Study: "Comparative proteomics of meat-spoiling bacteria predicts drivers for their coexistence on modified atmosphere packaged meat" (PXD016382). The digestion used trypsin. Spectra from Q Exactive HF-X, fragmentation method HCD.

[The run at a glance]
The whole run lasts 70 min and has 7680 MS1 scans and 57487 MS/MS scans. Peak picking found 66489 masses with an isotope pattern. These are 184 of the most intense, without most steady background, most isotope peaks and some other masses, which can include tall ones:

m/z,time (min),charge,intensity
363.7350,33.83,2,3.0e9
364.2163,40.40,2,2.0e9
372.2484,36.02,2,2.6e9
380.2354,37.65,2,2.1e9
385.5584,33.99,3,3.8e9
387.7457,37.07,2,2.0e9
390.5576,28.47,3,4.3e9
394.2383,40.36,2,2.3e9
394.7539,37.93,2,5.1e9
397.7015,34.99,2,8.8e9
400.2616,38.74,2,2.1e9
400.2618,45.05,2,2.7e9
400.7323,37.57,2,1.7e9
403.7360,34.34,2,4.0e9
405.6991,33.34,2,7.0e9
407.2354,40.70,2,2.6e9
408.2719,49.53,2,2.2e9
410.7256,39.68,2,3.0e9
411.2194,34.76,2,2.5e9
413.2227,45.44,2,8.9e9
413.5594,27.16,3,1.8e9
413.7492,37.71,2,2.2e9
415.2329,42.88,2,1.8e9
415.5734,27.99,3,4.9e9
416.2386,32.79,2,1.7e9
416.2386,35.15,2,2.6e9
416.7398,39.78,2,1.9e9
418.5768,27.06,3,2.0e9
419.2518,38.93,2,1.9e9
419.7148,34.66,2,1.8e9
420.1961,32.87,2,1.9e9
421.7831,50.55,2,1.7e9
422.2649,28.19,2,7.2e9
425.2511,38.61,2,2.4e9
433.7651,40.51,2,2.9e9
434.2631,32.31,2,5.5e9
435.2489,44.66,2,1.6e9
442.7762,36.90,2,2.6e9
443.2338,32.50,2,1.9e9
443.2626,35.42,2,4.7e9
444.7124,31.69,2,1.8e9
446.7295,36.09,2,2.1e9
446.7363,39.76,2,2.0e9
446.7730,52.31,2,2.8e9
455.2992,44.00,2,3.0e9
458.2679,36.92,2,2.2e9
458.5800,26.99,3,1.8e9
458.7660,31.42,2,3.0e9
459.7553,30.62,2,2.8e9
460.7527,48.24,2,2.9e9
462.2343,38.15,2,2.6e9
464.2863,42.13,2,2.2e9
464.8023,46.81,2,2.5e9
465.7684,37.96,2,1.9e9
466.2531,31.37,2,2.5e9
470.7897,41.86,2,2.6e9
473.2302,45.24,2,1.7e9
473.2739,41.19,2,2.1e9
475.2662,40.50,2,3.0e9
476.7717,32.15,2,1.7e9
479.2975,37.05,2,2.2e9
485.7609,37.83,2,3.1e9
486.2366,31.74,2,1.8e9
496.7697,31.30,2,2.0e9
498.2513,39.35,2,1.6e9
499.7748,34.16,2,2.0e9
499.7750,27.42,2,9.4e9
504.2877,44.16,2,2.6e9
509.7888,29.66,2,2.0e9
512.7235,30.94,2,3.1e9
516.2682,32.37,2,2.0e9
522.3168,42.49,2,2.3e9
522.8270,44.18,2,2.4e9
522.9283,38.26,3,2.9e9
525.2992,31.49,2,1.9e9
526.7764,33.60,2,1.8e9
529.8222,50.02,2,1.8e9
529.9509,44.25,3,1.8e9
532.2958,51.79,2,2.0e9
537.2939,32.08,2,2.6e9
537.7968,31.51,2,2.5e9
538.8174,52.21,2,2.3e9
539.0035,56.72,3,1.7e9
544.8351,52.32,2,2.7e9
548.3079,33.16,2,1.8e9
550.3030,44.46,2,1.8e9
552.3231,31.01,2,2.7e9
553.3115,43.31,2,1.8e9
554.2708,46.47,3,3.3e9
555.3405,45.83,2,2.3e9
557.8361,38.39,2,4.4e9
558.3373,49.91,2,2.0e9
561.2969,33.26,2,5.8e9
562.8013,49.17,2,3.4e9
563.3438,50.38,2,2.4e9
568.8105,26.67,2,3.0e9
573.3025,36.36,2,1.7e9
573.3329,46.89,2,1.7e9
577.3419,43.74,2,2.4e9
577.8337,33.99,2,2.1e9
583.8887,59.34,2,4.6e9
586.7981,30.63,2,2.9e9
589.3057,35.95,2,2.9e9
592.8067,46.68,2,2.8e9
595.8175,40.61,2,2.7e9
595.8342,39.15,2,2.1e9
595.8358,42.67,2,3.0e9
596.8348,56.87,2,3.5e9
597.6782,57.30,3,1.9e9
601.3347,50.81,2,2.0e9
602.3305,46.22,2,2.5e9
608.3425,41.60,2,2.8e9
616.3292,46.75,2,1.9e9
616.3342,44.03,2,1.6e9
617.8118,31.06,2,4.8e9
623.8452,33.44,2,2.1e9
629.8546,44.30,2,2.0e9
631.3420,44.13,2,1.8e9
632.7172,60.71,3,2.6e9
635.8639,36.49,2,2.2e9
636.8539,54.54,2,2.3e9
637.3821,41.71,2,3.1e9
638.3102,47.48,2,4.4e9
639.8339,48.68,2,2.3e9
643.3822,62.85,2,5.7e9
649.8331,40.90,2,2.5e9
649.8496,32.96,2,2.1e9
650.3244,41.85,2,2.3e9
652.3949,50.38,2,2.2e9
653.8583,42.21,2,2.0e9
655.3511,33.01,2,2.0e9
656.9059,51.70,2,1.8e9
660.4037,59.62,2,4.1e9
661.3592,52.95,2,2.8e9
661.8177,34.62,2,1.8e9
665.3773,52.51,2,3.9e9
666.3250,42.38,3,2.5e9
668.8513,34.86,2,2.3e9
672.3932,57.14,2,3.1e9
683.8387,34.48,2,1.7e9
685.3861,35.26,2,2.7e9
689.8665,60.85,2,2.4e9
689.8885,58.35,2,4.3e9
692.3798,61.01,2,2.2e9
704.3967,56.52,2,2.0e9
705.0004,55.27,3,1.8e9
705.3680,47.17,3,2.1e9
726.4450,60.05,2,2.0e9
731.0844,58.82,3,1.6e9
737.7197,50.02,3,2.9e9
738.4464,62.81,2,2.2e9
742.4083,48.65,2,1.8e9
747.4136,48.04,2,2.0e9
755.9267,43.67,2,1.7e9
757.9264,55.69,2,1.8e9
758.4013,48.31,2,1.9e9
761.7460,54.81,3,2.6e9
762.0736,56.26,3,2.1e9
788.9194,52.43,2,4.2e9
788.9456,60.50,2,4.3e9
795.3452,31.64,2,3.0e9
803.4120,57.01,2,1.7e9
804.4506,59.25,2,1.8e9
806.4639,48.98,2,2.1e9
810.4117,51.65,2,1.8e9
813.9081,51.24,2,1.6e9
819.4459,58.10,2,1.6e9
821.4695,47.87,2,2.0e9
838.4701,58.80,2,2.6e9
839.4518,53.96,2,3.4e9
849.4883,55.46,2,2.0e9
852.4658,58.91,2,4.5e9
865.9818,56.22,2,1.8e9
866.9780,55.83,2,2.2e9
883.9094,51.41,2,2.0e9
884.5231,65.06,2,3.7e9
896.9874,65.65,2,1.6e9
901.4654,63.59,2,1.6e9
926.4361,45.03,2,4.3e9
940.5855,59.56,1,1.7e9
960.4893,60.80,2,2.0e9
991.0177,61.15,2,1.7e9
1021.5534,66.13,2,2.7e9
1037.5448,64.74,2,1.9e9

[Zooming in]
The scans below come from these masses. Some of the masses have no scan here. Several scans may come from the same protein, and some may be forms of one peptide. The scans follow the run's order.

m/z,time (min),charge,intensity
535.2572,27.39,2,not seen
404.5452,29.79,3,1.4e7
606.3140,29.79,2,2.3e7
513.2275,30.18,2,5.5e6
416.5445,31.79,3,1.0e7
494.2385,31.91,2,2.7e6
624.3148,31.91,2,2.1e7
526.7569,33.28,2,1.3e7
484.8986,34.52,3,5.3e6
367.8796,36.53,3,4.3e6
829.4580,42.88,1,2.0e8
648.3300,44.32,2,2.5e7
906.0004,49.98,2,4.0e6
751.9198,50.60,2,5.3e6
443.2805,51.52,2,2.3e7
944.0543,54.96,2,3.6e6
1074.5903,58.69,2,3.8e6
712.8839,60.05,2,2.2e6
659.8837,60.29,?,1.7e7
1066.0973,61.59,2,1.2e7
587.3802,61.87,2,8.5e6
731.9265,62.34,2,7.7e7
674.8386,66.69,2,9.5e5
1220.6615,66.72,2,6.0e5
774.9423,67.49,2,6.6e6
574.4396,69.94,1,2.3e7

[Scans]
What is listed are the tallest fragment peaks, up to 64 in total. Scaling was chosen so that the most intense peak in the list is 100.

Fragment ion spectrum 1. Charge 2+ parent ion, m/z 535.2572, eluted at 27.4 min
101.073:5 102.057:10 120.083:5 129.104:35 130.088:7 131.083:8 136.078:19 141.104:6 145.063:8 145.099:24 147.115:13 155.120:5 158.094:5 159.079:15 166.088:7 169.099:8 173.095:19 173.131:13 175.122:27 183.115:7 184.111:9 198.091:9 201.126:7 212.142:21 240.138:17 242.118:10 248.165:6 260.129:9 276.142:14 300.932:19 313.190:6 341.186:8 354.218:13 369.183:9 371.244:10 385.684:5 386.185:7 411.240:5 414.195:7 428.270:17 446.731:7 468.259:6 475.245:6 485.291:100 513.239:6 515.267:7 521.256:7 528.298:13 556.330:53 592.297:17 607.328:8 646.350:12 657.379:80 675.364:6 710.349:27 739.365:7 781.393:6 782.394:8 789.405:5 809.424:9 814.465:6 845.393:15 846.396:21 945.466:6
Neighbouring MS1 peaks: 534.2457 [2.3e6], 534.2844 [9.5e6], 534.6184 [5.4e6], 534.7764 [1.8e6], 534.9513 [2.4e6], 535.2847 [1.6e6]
Best match: GSANFAM[Oxidation]QAR with an M+1 precursor - good
From: Cardiolipin synthase (clsA, A0A2X0S7H1)
Assignments: 101.073 (imm. Q) | 120.083 (imm. F) | 145.063 (b2) | 158.094 (y1-NH3) | 175.122 (y1) | 198.091 (b3-H2O) | 521.256 (y4) | 528.298 (y5-CH4SO) | 592.297 (y5) | 675.364 (y6-CH4SO) | 739.365 (y6)

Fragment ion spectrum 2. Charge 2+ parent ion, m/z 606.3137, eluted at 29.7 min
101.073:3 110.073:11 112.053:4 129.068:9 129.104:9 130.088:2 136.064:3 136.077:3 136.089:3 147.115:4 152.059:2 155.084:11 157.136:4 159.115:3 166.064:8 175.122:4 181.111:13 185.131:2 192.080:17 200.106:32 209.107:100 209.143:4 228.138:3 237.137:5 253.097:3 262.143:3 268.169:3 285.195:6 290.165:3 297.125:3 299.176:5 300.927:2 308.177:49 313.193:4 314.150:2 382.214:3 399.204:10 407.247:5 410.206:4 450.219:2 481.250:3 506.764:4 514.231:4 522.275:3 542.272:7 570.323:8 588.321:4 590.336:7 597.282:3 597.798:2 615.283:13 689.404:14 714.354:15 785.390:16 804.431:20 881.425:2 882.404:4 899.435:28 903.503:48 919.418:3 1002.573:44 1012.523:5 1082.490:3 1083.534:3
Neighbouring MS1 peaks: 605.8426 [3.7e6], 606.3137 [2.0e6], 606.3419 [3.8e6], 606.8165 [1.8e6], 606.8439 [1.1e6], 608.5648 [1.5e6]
Best match: GAALNAVTDHDK - firm
From: Protein-tyrosine-phosphatase (CNY62_08335, A0A291KH28)
Assignments: 101.073 (a2) | 110.073 (imm. H) | 129.068 (b2) | 129.104 (y1-H2O) | 130.088 (y1-NH3) | 147.115 (y1) | 200.106 (b3) | 262.143 (y2) | 285.195 (a4) | 299.176 (internal ALN) | 313.193 (b4) | 399.204 (y3) | 410.206 (b5-NH3) | 450.219 (y8^2) | 481.250 (b6-NH3) | 506.764 (y9^2) | 514.231 (y4) | 597.798 (precursor-NH3^2) | 615.283 (y5) | 714.354 (y6) | 785.390 (y7) | 881.425 (y8-H2O) | 882.404 (y8-NH3) | 899.435 (y8) | 1012.523 (y9)

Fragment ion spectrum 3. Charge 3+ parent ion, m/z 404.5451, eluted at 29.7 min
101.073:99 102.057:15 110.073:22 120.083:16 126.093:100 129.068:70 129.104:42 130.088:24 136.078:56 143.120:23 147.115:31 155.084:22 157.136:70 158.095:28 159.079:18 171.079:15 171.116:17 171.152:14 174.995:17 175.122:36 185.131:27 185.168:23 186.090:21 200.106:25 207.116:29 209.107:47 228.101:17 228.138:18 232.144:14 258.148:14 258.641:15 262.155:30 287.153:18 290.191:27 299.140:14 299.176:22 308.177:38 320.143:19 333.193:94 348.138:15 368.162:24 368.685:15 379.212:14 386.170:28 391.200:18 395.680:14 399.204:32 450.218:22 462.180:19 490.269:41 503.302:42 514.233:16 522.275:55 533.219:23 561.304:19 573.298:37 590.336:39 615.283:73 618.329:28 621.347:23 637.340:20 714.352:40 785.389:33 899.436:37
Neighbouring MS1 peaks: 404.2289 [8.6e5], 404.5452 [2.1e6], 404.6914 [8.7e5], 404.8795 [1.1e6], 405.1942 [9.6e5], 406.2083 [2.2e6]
The same neutral mass as scan 2, in a different charge state and at about the same time. Recurring here: that scan's y1, y3, y4, y5, y6, y7, y8 and y8^2.
Best match: GAALNAVTDHDK - firm
From: Protein-tyrosine-phosphatase (CNY62_08335, A0A291KH28)
Assignments: 101.073 (a2) | 110.073 (imm. H) | 129.068 (b2) | 129.104 (y1-H2O) | 130.088 (y1-NH3) | 147.115 (y1) | 200.106 (b3) | 299.140 (y5-H2O^2) | 299.176 (internal ALN) | 399.204 (y3) | 450.218 (y8^2) | 514.233 (y4) | 615.283 (y5) | 714.352 (y6) | 785.389 (y7) | 899.436 (y8)

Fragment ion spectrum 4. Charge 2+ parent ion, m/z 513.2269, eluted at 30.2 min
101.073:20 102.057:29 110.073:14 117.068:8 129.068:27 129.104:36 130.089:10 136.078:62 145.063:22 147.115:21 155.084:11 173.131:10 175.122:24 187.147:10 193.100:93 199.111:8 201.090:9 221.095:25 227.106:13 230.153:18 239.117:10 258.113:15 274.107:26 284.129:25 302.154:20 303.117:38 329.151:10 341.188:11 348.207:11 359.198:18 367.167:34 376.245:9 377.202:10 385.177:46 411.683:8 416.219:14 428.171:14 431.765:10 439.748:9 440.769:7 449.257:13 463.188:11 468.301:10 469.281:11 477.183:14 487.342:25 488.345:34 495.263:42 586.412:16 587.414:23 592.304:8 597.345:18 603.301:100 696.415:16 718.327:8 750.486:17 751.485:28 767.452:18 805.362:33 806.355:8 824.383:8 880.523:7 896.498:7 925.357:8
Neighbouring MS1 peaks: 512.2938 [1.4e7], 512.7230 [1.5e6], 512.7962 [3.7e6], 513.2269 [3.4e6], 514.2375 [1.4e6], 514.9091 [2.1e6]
Best match: GYSDPEMAR - firm
From: DNA polymerase III subunit delta (BTBSAS_110020, A0A1D2KIY1)
Assignments: 102.057 (imm. E) | 136.078 (imm. Y) | 175.122 (y1) | 193.100 (a2) | 221.095 (b2) | 302.154 (y5^2) | 377.202 (y3) | 463.188 (internal YSDP) | 603.301 (y5) | 718.327 (y6) | 805.362 (y7)

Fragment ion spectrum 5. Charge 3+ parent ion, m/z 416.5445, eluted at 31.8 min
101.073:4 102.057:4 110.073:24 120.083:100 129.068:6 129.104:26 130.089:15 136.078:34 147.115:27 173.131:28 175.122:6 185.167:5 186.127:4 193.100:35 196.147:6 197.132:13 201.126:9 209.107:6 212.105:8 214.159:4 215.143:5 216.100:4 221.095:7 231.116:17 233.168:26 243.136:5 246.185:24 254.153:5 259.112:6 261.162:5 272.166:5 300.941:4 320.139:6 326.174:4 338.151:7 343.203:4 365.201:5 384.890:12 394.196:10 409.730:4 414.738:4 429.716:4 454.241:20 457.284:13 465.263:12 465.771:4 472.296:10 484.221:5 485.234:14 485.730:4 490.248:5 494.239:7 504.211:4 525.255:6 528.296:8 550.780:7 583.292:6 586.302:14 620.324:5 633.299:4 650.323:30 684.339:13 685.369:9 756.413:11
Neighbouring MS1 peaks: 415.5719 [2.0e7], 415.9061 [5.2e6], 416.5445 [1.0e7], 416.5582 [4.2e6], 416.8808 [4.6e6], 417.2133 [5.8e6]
Best match: FLEAHPNYEK - firm
From: 16S rRNA (cytosine(967)-C(5))-methyltransferase (CNY62_11780, A0A1D2LEB1)
Assignments: 102.057 (imm. E) | 110.073 (imm. H) | 120.083 (imm. F) | 129.104 (y1-H2O) | 130.089 (y1-NH3) | 136.078 (imm. Y) | 147.115 (y1) | 209.107 (internal AH) | 212.105 (internal PN) | 215.143 (internal LE-CO) | 233.168 (a2) | 243.136 (internal LE) | 261.162 (b2) | 320.139 (internal EAH-H2O) | 338.151 (internal EAH) | 394.196 (y6^2) | 429.716 (y7^2) | 485.234 (y8-H2O^2) | 494.239 (y8^2) | 550.780 (y9^2) | 633.299 (y5-NH3) | 650.323 (y5)

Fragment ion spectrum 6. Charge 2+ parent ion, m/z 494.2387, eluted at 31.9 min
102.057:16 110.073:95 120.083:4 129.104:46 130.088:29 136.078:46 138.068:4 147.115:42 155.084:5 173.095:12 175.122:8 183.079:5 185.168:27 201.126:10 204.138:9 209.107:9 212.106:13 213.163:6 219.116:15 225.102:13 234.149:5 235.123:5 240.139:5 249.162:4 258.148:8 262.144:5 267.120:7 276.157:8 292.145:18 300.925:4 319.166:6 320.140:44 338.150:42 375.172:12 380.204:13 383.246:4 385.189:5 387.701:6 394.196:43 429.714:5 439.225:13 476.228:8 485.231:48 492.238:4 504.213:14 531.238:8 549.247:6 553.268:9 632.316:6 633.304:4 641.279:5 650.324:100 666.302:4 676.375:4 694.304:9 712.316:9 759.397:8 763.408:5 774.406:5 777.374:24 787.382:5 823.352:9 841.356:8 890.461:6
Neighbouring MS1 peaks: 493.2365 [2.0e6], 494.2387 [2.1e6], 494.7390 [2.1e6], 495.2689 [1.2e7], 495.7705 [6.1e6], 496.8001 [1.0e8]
Against scan 5, the neutral mass is about 260.15 Da lighter. Recurring here: scan 5's y1, y5, y6^2 and y7^2.
Best match: EAHPNYEK - firm
From: 16S rRNA (cytosine(967)-C(5))-methyltransferase (CNY62_11780, A0A1D2LEB1)
Assignments: 102.057 (a1) | 110.073 (imm. H) | 129.104 (y1-H2O) | 130.088 (y1-NH3) | 136.078 (imm. Y) | 147.115 (y1) | 173.095 (a2) | 183.079 (b2-H2O) | 209.107 (internal AH) | 212.106 (internal PN) | 235.123 (internal HP) | 258.148 (y2-H2O) | 276.157 (y2) | 320.140 (b3-H2O) | 338.150 (b3) | 375.172 (internal PNY) | 385.189 (y6-H2O^2) | 394.196 (y6^2) | 429.714 (y7^2) | 439.225 (y3) | 485.231 (precursor-H2O^2) | 504.213 (internal PNYE) | 531.238 (b5-H2O) | 549.247 (b5) | 553.268 (y4) | 632.316 (y5-H2O) | 633.304 (y5-NH3) | 650.324 (y5) | 694.304 (b6-H2O) | 712.316 (b6) | 787.382 (y6) | 823.352 (b7-H2O) | 841.356 (b7)

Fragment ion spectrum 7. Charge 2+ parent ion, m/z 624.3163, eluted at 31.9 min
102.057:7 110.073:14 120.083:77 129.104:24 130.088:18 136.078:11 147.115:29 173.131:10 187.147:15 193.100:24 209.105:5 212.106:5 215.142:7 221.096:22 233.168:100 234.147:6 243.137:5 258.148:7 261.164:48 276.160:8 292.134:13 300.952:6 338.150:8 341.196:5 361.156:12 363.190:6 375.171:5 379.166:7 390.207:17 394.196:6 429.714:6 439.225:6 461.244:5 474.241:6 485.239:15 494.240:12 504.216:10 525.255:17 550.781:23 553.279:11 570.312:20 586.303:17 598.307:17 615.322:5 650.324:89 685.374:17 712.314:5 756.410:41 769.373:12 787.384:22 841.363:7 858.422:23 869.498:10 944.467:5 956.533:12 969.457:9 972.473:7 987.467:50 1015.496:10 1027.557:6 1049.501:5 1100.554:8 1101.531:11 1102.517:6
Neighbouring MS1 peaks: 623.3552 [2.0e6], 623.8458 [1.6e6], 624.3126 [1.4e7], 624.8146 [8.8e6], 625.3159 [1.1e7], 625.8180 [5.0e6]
The same neutral mass as scan 5, at another charge and at about the same time. Shared peaks include that scan's b2, y1, y5, y6^2, y7^2, y8^2 and y9^2.
Best match: FLEAHPNYEK - firm
From: 16S rRNA (cytosine(967)-C(5))-methyltransferase (CNY62_11780, A0A1D2LEB1)
Assignments: 102.057 (imm. E) | 110.073 (imm. H) | 120.083 (imm. F) | 129.104 (y1-H2O) | 130.088 (y1-NH3) | 136.078 (imm. Y) | 147.115 (y1) | 209.105 (internal AH) | 212.106 (internal PN) | 215.142 (internal LE-CO) | 233.168 (a2) | 243.137 (internal LE) | 258.148 (y2-H2O) | 261.164 (b2) | 276.160 (y2) | 338.150 (internal EAH) | 375.171 (internal PNY) | 390.207 (b3) | 394.196 (y6^2) | 429.714 (y7^2) | 439.225 (y3) | 461.244 (b4) | 494.240 (y8^2) | 504.216 (internal PNYE) | 550.781 (y9^2) | 570.312 (a5) | 598.307 (b5) | 650.324 (y5) | 769.373 (y6-H2O) | 787.384 (y6) | 858.422 (y7) | 969.457 (y8-H2O) | 972.473 (b8) | 987.467 (y8) | 1100.554 (y9)
Probable second peptide in the scan: GYASIAVTGSHGK/2 at m/z 624.33, with 221.096 (b2) | 292.134 (b3) | 341.196 (y3) | 379.166 (b4) | 586.303 (y6) | 685.374 (y7) | 756.410 (y8) | 869.498 (y9) | 956.533 (y10)

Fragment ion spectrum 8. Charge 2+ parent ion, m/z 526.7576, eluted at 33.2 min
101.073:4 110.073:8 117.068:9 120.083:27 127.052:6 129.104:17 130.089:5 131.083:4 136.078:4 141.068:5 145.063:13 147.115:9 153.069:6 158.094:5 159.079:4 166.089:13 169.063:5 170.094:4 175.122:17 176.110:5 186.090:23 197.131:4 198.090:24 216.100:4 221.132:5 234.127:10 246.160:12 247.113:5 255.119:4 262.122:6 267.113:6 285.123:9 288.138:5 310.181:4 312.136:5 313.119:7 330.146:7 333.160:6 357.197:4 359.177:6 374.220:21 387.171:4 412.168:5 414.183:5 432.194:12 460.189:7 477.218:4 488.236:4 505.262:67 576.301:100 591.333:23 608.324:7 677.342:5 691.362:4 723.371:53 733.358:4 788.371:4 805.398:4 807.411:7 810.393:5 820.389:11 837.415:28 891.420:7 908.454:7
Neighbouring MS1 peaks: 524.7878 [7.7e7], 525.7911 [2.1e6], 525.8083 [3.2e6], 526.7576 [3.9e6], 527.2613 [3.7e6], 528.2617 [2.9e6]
Best match: GSANFAMQAR - firm
From: Cardiolipin synthase (clsA, A0A2X0S7H1)
Assignments: 101.073 (imm. Q) | 117.068 (a2) | 120.083 (imm. F) | 127.052 (b2-H2O) | 131.083 (internal SA-CO) | 141.068 (internal SA-H2O) | 145.063 (b2) | 158.094 (y1-NH3) | 159.079 (internal SA) | 175.122 (y1) | 186.090 (internal AN) | 198.090 (b3-H2O) | 216.100 (b3) | 234.127 (internal NF-CO) | 246.160 (y2) | 262.122 (internal NF) | 312.136 (b4-H2O) | 313.119 (b4-NH3) | 330.146 (b4) | 333.160 (internal ANF) | 357.197 (y3-NH3) | 374.220 (y3) | 460.189 (b5-NH3) | 477.218 (b5) | 488.236 (y4-NH3) | 505.262 (y4) | 576.301 (y5) | 723.371 (y6) | 820.389 (y7-NH3) | 837.415 (y7) | 891.420 (y8-NH3) | 908.454 (y8)

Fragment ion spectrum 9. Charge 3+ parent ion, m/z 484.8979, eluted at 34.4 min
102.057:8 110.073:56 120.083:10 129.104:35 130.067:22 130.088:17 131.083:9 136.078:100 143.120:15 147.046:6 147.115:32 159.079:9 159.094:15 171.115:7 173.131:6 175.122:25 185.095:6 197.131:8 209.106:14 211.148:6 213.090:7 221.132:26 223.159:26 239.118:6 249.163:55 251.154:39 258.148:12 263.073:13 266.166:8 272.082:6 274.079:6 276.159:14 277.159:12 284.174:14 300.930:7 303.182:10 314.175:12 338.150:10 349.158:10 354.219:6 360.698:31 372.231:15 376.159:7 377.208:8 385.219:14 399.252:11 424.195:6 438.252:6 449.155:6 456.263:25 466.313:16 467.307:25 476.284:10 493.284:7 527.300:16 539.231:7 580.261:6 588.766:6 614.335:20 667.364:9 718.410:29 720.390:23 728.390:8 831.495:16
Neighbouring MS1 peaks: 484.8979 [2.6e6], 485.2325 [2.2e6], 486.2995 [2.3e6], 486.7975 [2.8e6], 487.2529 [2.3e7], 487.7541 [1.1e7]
Best match: YIM[Oxidation]DWNSAATHK - firm
From: Cardiolipin synthase (clsA, A0A2X0S7H1)
Assignments: 110.073 (imm. H) | 129.104 (y1-H2O) | 130.088 (y1-NH3) | 136.078 (imm. Y) | 147.115 (y1) | 159.094 (imm. W) | 249.163 (a2) | 266.166 (y2-H2O) | 277.159 (b2) | 284.174 (y2) | 376.159 (internal IM[Oxidation]D) | 385.219 (y3) | 424.195 (b3) | 438.252 (y4-H2O) | 449.155 (internal M[Oxidation]DW) | 456.263 (y4) | 527.300 (y5) | 539.231 (b4) | 580.261 (y10-NH3^2) | 588.766 (y10^2) | 614.335 (y6)

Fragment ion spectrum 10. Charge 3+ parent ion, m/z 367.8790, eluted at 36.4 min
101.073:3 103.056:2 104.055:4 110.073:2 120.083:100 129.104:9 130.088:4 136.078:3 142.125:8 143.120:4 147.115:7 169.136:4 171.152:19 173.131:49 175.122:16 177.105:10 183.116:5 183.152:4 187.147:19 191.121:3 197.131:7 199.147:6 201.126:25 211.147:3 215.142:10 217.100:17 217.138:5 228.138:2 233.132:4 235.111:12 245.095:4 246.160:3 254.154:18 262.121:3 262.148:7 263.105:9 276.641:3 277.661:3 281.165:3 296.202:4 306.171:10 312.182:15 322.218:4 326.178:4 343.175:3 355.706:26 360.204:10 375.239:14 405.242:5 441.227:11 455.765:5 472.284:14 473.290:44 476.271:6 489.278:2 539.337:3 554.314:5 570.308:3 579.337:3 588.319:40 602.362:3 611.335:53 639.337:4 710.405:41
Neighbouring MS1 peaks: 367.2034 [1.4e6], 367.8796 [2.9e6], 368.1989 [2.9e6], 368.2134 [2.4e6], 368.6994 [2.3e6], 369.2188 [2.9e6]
Best match: none found

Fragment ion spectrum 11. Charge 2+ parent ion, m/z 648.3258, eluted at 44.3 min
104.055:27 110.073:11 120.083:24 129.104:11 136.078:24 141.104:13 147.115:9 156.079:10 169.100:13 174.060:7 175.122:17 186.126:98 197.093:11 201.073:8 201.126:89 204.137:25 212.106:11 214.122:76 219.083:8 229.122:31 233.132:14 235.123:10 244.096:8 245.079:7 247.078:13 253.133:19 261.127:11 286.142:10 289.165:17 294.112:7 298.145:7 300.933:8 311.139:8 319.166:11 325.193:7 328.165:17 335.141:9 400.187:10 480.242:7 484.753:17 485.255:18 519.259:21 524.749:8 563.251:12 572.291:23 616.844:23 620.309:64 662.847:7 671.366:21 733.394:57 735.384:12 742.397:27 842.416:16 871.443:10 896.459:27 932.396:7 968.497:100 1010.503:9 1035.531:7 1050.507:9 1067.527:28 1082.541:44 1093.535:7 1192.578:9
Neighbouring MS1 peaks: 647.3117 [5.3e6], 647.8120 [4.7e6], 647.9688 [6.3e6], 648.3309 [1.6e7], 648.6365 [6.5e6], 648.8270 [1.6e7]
Best match: DLGNYLTTENR - firm
From: Protein-tyrosine-phosphatase (CNY62_08335, A0A291KH28)
Assignments: 136.078 (imm. Y) | 175.122 (y1) | 201.126 (a2) | 229.122 (b2) | 286.142 (b3) | 289.165 (y2) | 335.141 (internal GNY) | 400.187 (b4) | 519.259 (y4) | 563.251 (b5) | 620.309 (y5) | 733.394 (y6) | 896.459 (y7) | 1010.503 (y8) | 1050.507 (y9-NH3) | 1067.527 (y9)

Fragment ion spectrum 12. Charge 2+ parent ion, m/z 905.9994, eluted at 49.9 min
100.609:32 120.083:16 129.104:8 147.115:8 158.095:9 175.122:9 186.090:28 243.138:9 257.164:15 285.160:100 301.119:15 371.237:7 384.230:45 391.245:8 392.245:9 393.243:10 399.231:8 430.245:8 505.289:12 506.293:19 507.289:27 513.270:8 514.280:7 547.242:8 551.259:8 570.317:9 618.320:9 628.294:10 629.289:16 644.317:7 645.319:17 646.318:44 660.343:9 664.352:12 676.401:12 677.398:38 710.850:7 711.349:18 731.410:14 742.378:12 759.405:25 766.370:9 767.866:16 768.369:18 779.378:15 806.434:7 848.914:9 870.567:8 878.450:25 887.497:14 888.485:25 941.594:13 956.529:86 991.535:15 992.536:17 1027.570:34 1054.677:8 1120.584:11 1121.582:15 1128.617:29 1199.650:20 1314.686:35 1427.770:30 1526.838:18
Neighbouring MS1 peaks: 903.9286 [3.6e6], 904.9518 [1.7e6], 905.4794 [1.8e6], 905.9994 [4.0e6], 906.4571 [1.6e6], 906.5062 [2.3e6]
Best match: NAVVIDATAPNEQSLLR - firm
From: DNA polymerase III subunit delta (BTBSAS_110020, A0A1D2KIY1)
Assignments: 158.095 (a2) | 175.122 (y1) | 186.090 (b2) | 257.164 (a3) | 285.160 (b3) | 384.230 (b4) | 399.231 (internal VIDA) | 956.529 (y8) | 1027.570 (y9) | 1128.617 (y10) | 1199.650 (y11) | 1314.686 (y12) | 1427.770 (y13) | 1526.838 (y14)

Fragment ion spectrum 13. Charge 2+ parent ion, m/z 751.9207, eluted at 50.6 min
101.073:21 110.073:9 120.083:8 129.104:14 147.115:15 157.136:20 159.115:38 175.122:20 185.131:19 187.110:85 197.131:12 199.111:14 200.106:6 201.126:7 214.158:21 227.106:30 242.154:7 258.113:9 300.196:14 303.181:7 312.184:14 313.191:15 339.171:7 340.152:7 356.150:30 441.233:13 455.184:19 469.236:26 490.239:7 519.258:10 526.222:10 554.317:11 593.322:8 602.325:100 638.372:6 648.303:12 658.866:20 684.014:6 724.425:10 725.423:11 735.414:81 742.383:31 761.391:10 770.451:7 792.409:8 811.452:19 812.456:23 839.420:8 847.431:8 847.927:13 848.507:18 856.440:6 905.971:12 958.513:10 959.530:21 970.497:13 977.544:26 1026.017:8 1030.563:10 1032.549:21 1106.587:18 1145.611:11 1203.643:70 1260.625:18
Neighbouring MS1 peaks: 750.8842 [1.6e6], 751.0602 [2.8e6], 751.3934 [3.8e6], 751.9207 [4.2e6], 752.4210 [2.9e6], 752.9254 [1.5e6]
Best match: SVLPEELPYGTAVK - good
From: Homoserine kinase (thrB, A0A2X0QYG8)
Assignments: 129.104 (y1-H2O) | 147.115 (y1) | 159.115 (a2) | 187.110 (b2) | 199.111 (internal PE-CO) | 227.106 (internal PE) | 300.196 (b3) | 356.150 (internal PEE) | 469.236 (internal LPEE) | 490.239 (internal PYGTA) | 593.322 (y11-H2O^2) | 602.325 (y11^2) | 658.866 (y12^2) | 735.414 (y7) | 848.507 (y8) | 959.530 (y9-H2O) | 977.544 (y9) | 1106.587 (y10) | 1203.643 (y11)
Probable second peptide in the scan: LAQEVQGNEHISALIESEQR/3 at m/z 751.06, with 175.122 (y1) | 185.131 (b2) | 303.181 (y2) | 313.191 (b3) | 519.258 (y4) | 648.303 (y5) | 761.391 (y6) | 1032.549 (y9)

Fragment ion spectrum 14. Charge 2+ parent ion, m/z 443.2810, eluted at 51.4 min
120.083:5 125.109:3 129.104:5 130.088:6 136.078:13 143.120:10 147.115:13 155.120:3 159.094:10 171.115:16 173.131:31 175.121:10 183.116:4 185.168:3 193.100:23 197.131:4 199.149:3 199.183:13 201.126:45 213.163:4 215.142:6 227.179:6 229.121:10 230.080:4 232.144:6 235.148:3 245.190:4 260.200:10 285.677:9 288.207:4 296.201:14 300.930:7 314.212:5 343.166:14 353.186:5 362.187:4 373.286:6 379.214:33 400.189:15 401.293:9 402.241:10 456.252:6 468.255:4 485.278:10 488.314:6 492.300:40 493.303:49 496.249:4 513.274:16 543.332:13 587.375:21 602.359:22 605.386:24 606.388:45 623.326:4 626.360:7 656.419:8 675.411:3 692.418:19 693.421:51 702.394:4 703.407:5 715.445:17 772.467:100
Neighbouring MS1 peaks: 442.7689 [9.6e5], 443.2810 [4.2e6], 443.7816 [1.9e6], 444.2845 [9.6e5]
Best match: IGINDIIK - firm
From: Cardiolipin synthase (clsA, A0A2X0S7H1)
Assignments: 129.104 (y1-H2O) | 130.088 (y1-NH3) | 143.120 (a2) | 147.115 (y1) | 171.115 (b2) | 260.200 (y2) | 343.166 (internal IND) | 373.286 (y3) | 400.189 (internal GIND) | 456.252 (internal INDI) | 485.278 (a5) | 488.314 (y4) | 496.249 (b5-NH3) | 513.274 (b5) | 602.359 (y5) | 626.360 (b6) | 715.445 (y6) | 772.467 (y7)

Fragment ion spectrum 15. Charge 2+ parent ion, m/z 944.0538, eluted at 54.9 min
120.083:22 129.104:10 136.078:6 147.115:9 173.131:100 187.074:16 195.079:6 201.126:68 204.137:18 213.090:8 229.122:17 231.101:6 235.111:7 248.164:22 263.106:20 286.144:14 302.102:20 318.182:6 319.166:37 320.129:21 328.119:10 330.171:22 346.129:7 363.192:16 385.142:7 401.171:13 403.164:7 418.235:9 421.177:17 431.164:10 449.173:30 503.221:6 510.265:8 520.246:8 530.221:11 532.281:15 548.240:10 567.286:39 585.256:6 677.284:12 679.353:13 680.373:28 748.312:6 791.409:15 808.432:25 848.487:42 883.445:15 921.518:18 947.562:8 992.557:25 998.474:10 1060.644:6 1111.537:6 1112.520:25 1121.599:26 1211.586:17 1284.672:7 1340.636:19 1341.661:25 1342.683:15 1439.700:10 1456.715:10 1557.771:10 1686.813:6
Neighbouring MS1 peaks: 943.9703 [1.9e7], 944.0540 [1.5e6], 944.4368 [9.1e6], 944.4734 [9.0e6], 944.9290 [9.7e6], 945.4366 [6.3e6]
Best match: TLEIGEALLVPPHQTLR - tentative
From: 16S rRNA (cytosine(967)-C(5))-methyltransferase (CNY62_11780, A0A1D2LEB1), if the peptide is right
Assignments: 848.487 (y7) | 1060.644 (y9)

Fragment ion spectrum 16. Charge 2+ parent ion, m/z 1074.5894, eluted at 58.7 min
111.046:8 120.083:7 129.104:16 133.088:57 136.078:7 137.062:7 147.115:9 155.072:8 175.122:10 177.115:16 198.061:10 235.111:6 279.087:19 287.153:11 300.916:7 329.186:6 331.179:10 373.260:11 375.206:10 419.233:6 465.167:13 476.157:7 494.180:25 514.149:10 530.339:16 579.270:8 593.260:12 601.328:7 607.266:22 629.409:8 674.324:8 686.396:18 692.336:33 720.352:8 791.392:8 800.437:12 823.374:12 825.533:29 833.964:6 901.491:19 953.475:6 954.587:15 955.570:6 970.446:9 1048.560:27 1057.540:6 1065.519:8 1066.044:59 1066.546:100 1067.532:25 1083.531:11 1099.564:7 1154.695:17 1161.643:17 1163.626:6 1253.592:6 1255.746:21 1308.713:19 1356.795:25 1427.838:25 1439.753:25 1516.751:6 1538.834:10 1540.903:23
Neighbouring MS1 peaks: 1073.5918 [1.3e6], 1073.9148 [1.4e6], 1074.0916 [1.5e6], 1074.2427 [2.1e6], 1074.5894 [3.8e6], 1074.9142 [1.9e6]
Best match: MM[Oxidation]SQILATTSLEPVVAQAIK with an M+1 precursor - fair; alternatively M[Oxidation]MSQILATTSLEPVVAQAIK with an M+1 precursor - speculative
From: Protein-tyrosine-phosphatase (CNY62_08335, A0A291KH28)
Assignments for the first candidate: 129.104 (y1-H2O) | 147.115 (y1) | 279.087 (b2) | 329.186 (internal SQI) | 494.180 (b4) | 530.339 (y5) | 579.270 (a5) | 607.266 (b5) | 629.409 (y6) | 720.352 (b6) | 791.392 (b7) | 825.533 (y8) | 1154.695 (y11) | 1255.746 (y12) | 1356.795 (y13) | 1427.838 (y14)

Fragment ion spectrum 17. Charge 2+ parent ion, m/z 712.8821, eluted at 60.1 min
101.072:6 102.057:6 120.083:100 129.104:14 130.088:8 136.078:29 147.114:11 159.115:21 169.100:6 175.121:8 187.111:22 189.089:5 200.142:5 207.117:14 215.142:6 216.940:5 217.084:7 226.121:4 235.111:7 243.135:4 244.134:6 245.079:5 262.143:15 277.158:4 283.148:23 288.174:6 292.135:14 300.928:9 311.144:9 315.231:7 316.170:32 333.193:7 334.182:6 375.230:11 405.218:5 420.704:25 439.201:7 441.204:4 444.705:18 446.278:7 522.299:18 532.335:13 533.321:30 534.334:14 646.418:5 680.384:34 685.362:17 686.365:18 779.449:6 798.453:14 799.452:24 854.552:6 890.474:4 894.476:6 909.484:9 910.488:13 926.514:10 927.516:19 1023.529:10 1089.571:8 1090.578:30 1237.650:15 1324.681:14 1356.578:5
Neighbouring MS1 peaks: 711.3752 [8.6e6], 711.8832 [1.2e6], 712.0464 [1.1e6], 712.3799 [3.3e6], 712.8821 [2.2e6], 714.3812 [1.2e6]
Best match: VSFYQLYFLDK with an M+2 precursor - firm
From: 16S rRNA (cytosine(967)-C(5))-methyltransferase (CNY62_11780, A0A1D2LEB1)
Assignments: 101.072 (imm. Q) | 120.083 (imm. F) | 129.104 (y1-H2O) | 130.088 (y1-NH3) | 136.078 (imm. Y) | 147.114 (y1) | 159.115 (a2) | 169.100 (b2-H2O) | 187.111 (b2) | 207.117 (internal SF-CO) | 235.111 (internal SF) | 244.134 (y2-H2O) | 262.143 (y2) | 277.158 (internal LY) | 283.148 (internal FY-CO) | 292.135 (internal YQ) | 311.144 (internal FY) | 316.170 (b3-H2O) | 334.182 (b3) | 375.230 (y3) | 405.218 (internal YQL) | 439.201 (internal FYQ) | 522.299 (y4) | 685.362 (y5) | 686.365 (y5 M+1) | 798.453 (y6) | 799.452 (y6 M+1) | 909.484 (y7-NH3) | 910.488 (y7-NH3 M+1) | 926.514 (y7) | 927.516 (y7 M+1) | 1089.571 (y8) | 1090.578 (y8 M+1)

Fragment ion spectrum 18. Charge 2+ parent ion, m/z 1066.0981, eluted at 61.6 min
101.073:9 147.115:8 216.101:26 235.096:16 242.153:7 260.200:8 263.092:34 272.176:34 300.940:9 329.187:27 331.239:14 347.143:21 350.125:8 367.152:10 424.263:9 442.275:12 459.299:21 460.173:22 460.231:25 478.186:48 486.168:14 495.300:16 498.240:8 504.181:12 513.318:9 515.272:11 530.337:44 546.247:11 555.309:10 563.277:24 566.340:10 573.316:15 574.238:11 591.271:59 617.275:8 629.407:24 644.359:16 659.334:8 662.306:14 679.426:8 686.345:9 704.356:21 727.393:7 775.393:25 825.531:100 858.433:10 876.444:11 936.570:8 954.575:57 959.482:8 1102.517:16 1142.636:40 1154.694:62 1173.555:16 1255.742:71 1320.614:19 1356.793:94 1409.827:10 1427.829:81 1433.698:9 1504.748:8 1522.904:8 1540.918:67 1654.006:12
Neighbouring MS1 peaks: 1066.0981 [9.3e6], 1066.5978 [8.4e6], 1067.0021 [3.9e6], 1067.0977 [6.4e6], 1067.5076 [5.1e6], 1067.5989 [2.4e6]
Best match: MMSQILATTSLEPVVAQAIK - firm
From: Protein-tyrosine-phosphatase (CNY62_08335, A0A291KH28)
Assignments: 101.073 (imm. Q) | 147.115 (y1) | 216.101 (internal SQ) | 235.096 (a2) | 242.153 (internal QI) | 260.200 (y2) | 263.092 (b2) | 329.187 (internal SQI) | 331.239 (y3) | 347.143 (internal MSQ) | 350.125 (b3) | 442.275 (y4-NH3) | 459.299 (y4) | 460.173 (b4-H2O) | 460.231 (internal MSQI) | 478.186 (b4) | 495.300 (internal PVVAQ) | 530.337 (y5) | 563.277 (a5) | 566.340 (internal PVVAQA) | 574.238 (b5-NH3) | 591.271 (b5) | 629.407 (y6) | 686.345 (b6-H2O) | 704.356 (b6) | 775.393 (b7) | 825.531 (y8) | 858.433 (b8-H2O) | 876.444 (b8) | 936.570 (y9-H2O) | 954.575 (y9) | 959.482 (b9-H2O) | 1154.694 (y11) | 1255.742 (y12) | 1356.793 (y13) | 1409.827 (y14-H2O) | 1427.829 (y14) | 1522.904 (y15-H2O) | 1540.918 (y15) | 1654.006 (y16)
Probable second peptide in the scan: GAAGGDEAALFAGDLFNM[Oxidation]YAR/2 at m/z 1067.01, with 1102.517 (y9) | 1173.555 (y10) | 1320.614 (y11) | 1504.748 (y13)

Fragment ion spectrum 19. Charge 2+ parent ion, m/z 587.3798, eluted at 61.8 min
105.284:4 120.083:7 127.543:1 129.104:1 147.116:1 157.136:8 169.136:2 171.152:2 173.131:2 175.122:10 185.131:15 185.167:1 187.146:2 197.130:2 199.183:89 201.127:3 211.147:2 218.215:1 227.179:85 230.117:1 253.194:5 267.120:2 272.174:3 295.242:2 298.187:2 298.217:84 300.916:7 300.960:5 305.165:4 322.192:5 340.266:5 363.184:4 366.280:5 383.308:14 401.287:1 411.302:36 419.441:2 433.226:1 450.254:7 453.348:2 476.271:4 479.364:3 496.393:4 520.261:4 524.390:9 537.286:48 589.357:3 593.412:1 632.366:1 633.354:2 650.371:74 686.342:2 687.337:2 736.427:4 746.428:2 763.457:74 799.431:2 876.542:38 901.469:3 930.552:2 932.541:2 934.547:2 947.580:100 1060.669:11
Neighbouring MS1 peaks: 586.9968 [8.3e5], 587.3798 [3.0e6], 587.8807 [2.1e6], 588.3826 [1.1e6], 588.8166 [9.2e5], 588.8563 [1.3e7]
Best match: ILALLISQFR - firm
From: DNA polymerase III subunit delta (BTBSAS_110020, A0A1D2KIY1)
Assignments: 120.083 (imm. F) | 157.136 (internal LA-CO) | 173.131 (internal IS-CO) | 175.122 (y1) | 185.131 (internal LA) | 199.183 (a2) | 201.127 (internal IS) | 227.179 (b2) | 298.217 (b3) | 305.165 (y2-NH3) | 322.192 (y2) | 340.266 (internal LLI) | 383.308 (a4) | 411.302 (b4) | 433.226 (y3-NH3) | 450.254 (y3) | 496.393 (a5) | 520.261 (y4-NH3) | 524.390 (b5) | 537.286 (y4) | 632.366 (y5-H2O) | 650.371 (y5) | 746.428 (y6-NH3) | 763.457 (y6) | 876.542 (y7) | 930.552 (y8-NH3) | 947.580 (y8) | 1060.669 (y9)

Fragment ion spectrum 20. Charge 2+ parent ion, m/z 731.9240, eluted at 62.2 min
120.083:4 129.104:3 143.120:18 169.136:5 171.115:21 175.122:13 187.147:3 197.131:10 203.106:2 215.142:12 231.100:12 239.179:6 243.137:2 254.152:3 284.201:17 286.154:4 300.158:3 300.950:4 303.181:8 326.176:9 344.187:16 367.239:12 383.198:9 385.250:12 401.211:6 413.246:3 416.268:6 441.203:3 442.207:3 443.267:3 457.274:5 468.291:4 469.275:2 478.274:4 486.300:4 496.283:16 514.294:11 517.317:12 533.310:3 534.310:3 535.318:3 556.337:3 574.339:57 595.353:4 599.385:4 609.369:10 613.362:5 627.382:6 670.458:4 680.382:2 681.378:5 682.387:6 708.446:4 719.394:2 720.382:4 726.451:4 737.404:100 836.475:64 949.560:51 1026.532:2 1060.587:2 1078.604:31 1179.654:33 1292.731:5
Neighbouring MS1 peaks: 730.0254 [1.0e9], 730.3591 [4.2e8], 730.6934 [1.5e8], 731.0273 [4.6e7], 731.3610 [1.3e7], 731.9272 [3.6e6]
Best match: GLLTELVYGTIQR - good
From: 16S rRNA (cytosine(967)-C(5))-methyltransferase (CNY62_11780, A0A1D2LEB1)
Assignments: 143.120 (a2) | 171.115 (b2) | 175.122 (y1) | 187.147 (internal LT-CO) | 197.131 (internal LT-H2O) | 203.106 (internal TE-CO) | 215.142 (internal LT) | 231.100 (internal TE) | 243.137 (internal EL) | 284.201 (b3) | 286.154 (y2-NH3) | 303.181 (y2) | 326.176 (internal LTE-H2O) | 344.187 (internal LTE) | 367.239 (b4-H2O) | 385.250 (b4) | 416.268 (y3) | 457.274 (internal LLTE) | 486.300 (a5) | 496.283 (b5-H2O) | 514.294 (b5) | 517.317 (y4) | 574.339 (y5) | 599.385 (a6) | 609.369 (b6-H2O) | 627.382 (b6) | 708.446 (b7-H2O) | 719.394 (y6-H2O) | 720.382 (y6-NH3) | 726.451 (b7) | 737.404 (y6) | 836.475 (y7) | 949.560 (y8) | 1060.587 (y9-H2O) | 1078.604 (y9) | 1179.654 (y10) | 1292.731 (y11)

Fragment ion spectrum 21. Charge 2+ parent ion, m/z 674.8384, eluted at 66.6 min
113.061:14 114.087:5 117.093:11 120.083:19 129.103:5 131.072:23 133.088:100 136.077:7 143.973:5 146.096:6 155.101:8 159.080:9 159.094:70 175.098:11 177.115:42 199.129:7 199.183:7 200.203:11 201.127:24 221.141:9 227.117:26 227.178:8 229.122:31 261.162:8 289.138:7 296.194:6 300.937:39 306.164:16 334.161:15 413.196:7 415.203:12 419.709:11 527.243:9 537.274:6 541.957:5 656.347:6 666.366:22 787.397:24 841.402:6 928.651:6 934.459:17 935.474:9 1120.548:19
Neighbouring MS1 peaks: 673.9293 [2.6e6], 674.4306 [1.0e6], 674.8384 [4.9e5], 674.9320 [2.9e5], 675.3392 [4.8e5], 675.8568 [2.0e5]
Best match: VEWFIFNWHA - firm
From: DNA polymerase III subunit delta (BTBSAS_110020, A0A1D2KIY1)
Assignments: 120.083 (imm. F) | 159.094 (imm. W) | 201.127 (a2) | 227.117 (y2) | 229.122 (b2) | 413.196 (y3) | 415.203 (b3) | 527.243 (y4) | 787.397 (y6) | 934.459 (y7) | 1120.548 (y8)

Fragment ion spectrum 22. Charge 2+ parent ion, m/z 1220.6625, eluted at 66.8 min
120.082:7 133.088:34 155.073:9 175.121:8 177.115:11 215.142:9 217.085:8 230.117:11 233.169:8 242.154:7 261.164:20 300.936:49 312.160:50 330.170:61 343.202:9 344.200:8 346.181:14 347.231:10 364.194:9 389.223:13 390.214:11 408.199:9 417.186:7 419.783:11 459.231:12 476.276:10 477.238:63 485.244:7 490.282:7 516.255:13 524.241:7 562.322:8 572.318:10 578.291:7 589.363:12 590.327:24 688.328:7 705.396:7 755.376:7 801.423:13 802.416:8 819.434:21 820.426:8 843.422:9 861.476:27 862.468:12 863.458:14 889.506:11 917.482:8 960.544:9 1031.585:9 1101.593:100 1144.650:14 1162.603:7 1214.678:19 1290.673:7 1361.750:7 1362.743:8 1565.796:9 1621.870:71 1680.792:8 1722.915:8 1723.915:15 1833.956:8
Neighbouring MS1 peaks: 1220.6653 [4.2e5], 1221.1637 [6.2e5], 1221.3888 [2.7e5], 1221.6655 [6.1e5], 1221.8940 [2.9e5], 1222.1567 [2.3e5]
Best match: DTIFIQTPYFIPDNSVLESLK - good
From: Cardiolipin synthase (clsA, A0A2X0S7H1)
Assignments: 120.082 (imm. F) | 215.142 (internal TI) | 217.085 (b2) | 230.117 (internal QT) | 233.169 (internal IF-CO) | 242.154 (internal IQ) | 261.164 (internal IF) | 312.160 (b3-H2O) | 330.170 (b3) | 343.202 (internal IQT) | 347.231 (y3) | 389.223 (internal FIQ) | 408.199 (internal PYF) | 459.231 (b4-H2O) | 476.276 (y4) | 477.238 (b4) | 572.318 (b5-H2O) | 589.363 (y5) | 590.327 (b5) | 801.423 (b7-H2O) | 802.416 (b7-NH3) | 819.434 (b7) | 889.506 (y8) | 917.482 (y16-NH3^2) | 1101.593 (y10) | 1214.678 (y11) | 1361.750 (y12) | 1362.743 (y12 M+1) | 1621.870 (y14) | 1722.915 (y15) | 1723.915 (y15 M+1) | 1833.956 (y16-NH3)

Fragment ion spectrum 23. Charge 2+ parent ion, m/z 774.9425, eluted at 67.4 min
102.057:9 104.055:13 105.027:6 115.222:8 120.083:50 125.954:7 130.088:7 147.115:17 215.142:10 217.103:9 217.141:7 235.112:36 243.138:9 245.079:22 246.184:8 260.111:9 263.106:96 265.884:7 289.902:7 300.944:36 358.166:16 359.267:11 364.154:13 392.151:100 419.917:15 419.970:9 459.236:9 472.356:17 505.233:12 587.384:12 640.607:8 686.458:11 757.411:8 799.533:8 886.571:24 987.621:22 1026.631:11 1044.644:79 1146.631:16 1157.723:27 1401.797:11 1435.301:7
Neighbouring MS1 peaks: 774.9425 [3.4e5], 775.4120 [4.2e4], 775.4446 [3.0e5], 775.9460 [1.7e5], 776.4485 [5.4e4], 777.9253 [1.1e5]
Best match: FDELGTSLVDLLVK - firm
From: Cardiolipin synthase (clsA, A0A2X0S7H1)
Assignments: 102.057 (imm. E) | 120.083 (imm. F) | 130.088 (y1-NH3) | 147.115 (y1) | 215.142 (internal EL-CO) | 235.112 (a2) | 243.138 (internal EL) | 245.079 (internal DE) | 246.184 (y2) | 263.106 (b2) | 358.166 (internal DEL) | 359.267 (y3) | 364.154 (a3) | 392.151 (b3) | 472.356 (y4) | 505.233 (b4) | 587.384 (y5) | 686.458 (y6) | 799.533 (y7) | 886.571 (y8) | 987.621 (y9) | 1026.631 (y10-H2O) | 1044.644 (y10) | 1157.723 (y11) | 1401.797 (y13)

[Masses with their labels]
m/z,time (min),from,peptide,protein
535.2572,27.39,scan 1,GSANFAM[Oxidation]QAR with an M+1 precursor,clsA
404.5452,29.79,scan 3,GAALNAVTDHDK,Protein-tyrosine-phosphatase (A0A291KH28)
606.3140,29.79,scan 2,GAALNAVTDHDK,Protein-tyrosine-phosphatase (A0A291KH28)
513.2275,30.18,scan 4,GYSDPEMAR,DNA polymerase III subunit delta (A0A1D2KIY1)
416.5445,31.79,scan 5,FLEAHPNYEK,16S rRNA (cytosine(967)-C(5))-methyltransferase (A0A1D2LEB1)
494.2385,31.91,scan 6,EAHPNYEK,16S rRNA (cytosine(967)-C(5))-methyltransferase (A0A1D2LEB1)
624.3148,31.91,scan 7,FLEAHPNYEK,16S rRNA (cytosine(967)-C(5))-methyltransferase (A0A1D2LEB1)
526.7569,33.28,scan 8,GSANFAMQAR,clsA
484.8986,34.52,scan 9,YIM[Oxidation]DWNSAATHK,clsA
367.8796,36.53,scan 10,unassigned,-
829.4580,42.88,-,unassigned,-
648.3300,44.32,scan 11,DLGNYLTTENR,Protein-tyrosine-phosphatase (A0A291KH28)
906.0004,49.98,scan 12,NAVVIDATAPNEQSLLR,DNA polymerase III subunit delta (A0A1D2KIY1)
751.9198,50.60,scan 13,SVLPEELPYGTAVK,thrB
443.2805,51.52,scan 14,IGINDIIK,clsA
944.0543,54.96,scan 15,TLEIGEALLVPPHQTLR (uncertain),"16S rRNA (cytosine(967)-C(5))-methyltransferase (A0A1D2LEB1), if the peptide is right"
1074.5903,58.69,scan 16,MM[Oxidation]SQILATTSLEPVVAQAIK with an M+1 precursor (site uncertain),Protein-tyrosine-phosphatase (A0A291KH28)
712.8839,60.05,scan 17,VSFYQLYFLDK with an M+2 precursor,16S rRNA (cytosine(967)-C(5))-methyltransferase (A0A1D2LEB1)
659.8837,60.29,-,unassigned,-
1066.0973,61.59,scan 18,MMSQILATTSLEPVVAQAIK,Protein-tyrosine-phosphatase (A0A291KH28)
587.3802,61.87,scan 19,ILALLISQFR,DNA polymerase III subunit delta (A0A1D2KIY1)
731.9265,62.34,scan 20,GLLTELVYGTIQR,16S rRNA (cytosine(967)-C(5))-methyltransferase (A0A1D2LEB1)
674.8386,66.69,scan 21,VEWFIFNWHA,DNA polymerase III subunit delta (A0A1D2KIY1)
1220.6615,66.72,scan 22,DTIFIQTPYFIPDNSVLESLK,clsA
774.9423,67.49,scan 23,FDELGTSLVDLLVK,clsA
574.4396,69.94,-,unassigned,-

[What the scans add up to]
- Scans 1, 8, 9, 14, 22 and 23: 5 peptides of Cardiolipin synthase (clsA, A0A2X0S7H1). These scans cover residues 75-82, 157-170, 266-287 and 337-357 of its 488 residues.
- Scans 2, 3, 11, 16 and 18: 3 peptides of Protein-tyrosine-phosphatase (CNY62_08335, A0A291KH28). These scans cover residues 24-34, 44-55 and 200-219 of its 267 residues.
- Scans 4, 12, 19 and 21: 4 peptides of DNA polymerase III subunit delta (BTBSAS_110020, A0A1D2KIY1). These scans cover residues 134-150, 247-256, 268-276 and 325-334 of its 334 residues.
- Scans 5, 6, 7, 17 and 20: 4 peptides of 16S rRNA (cytosine(967)-C(5))-methyltransferase (CNY62_11780, A0A1D2LEB1). These scans cover residues 44-56, 84-94 and 398-407 of its 445 residues. Scan 15 may belong here too.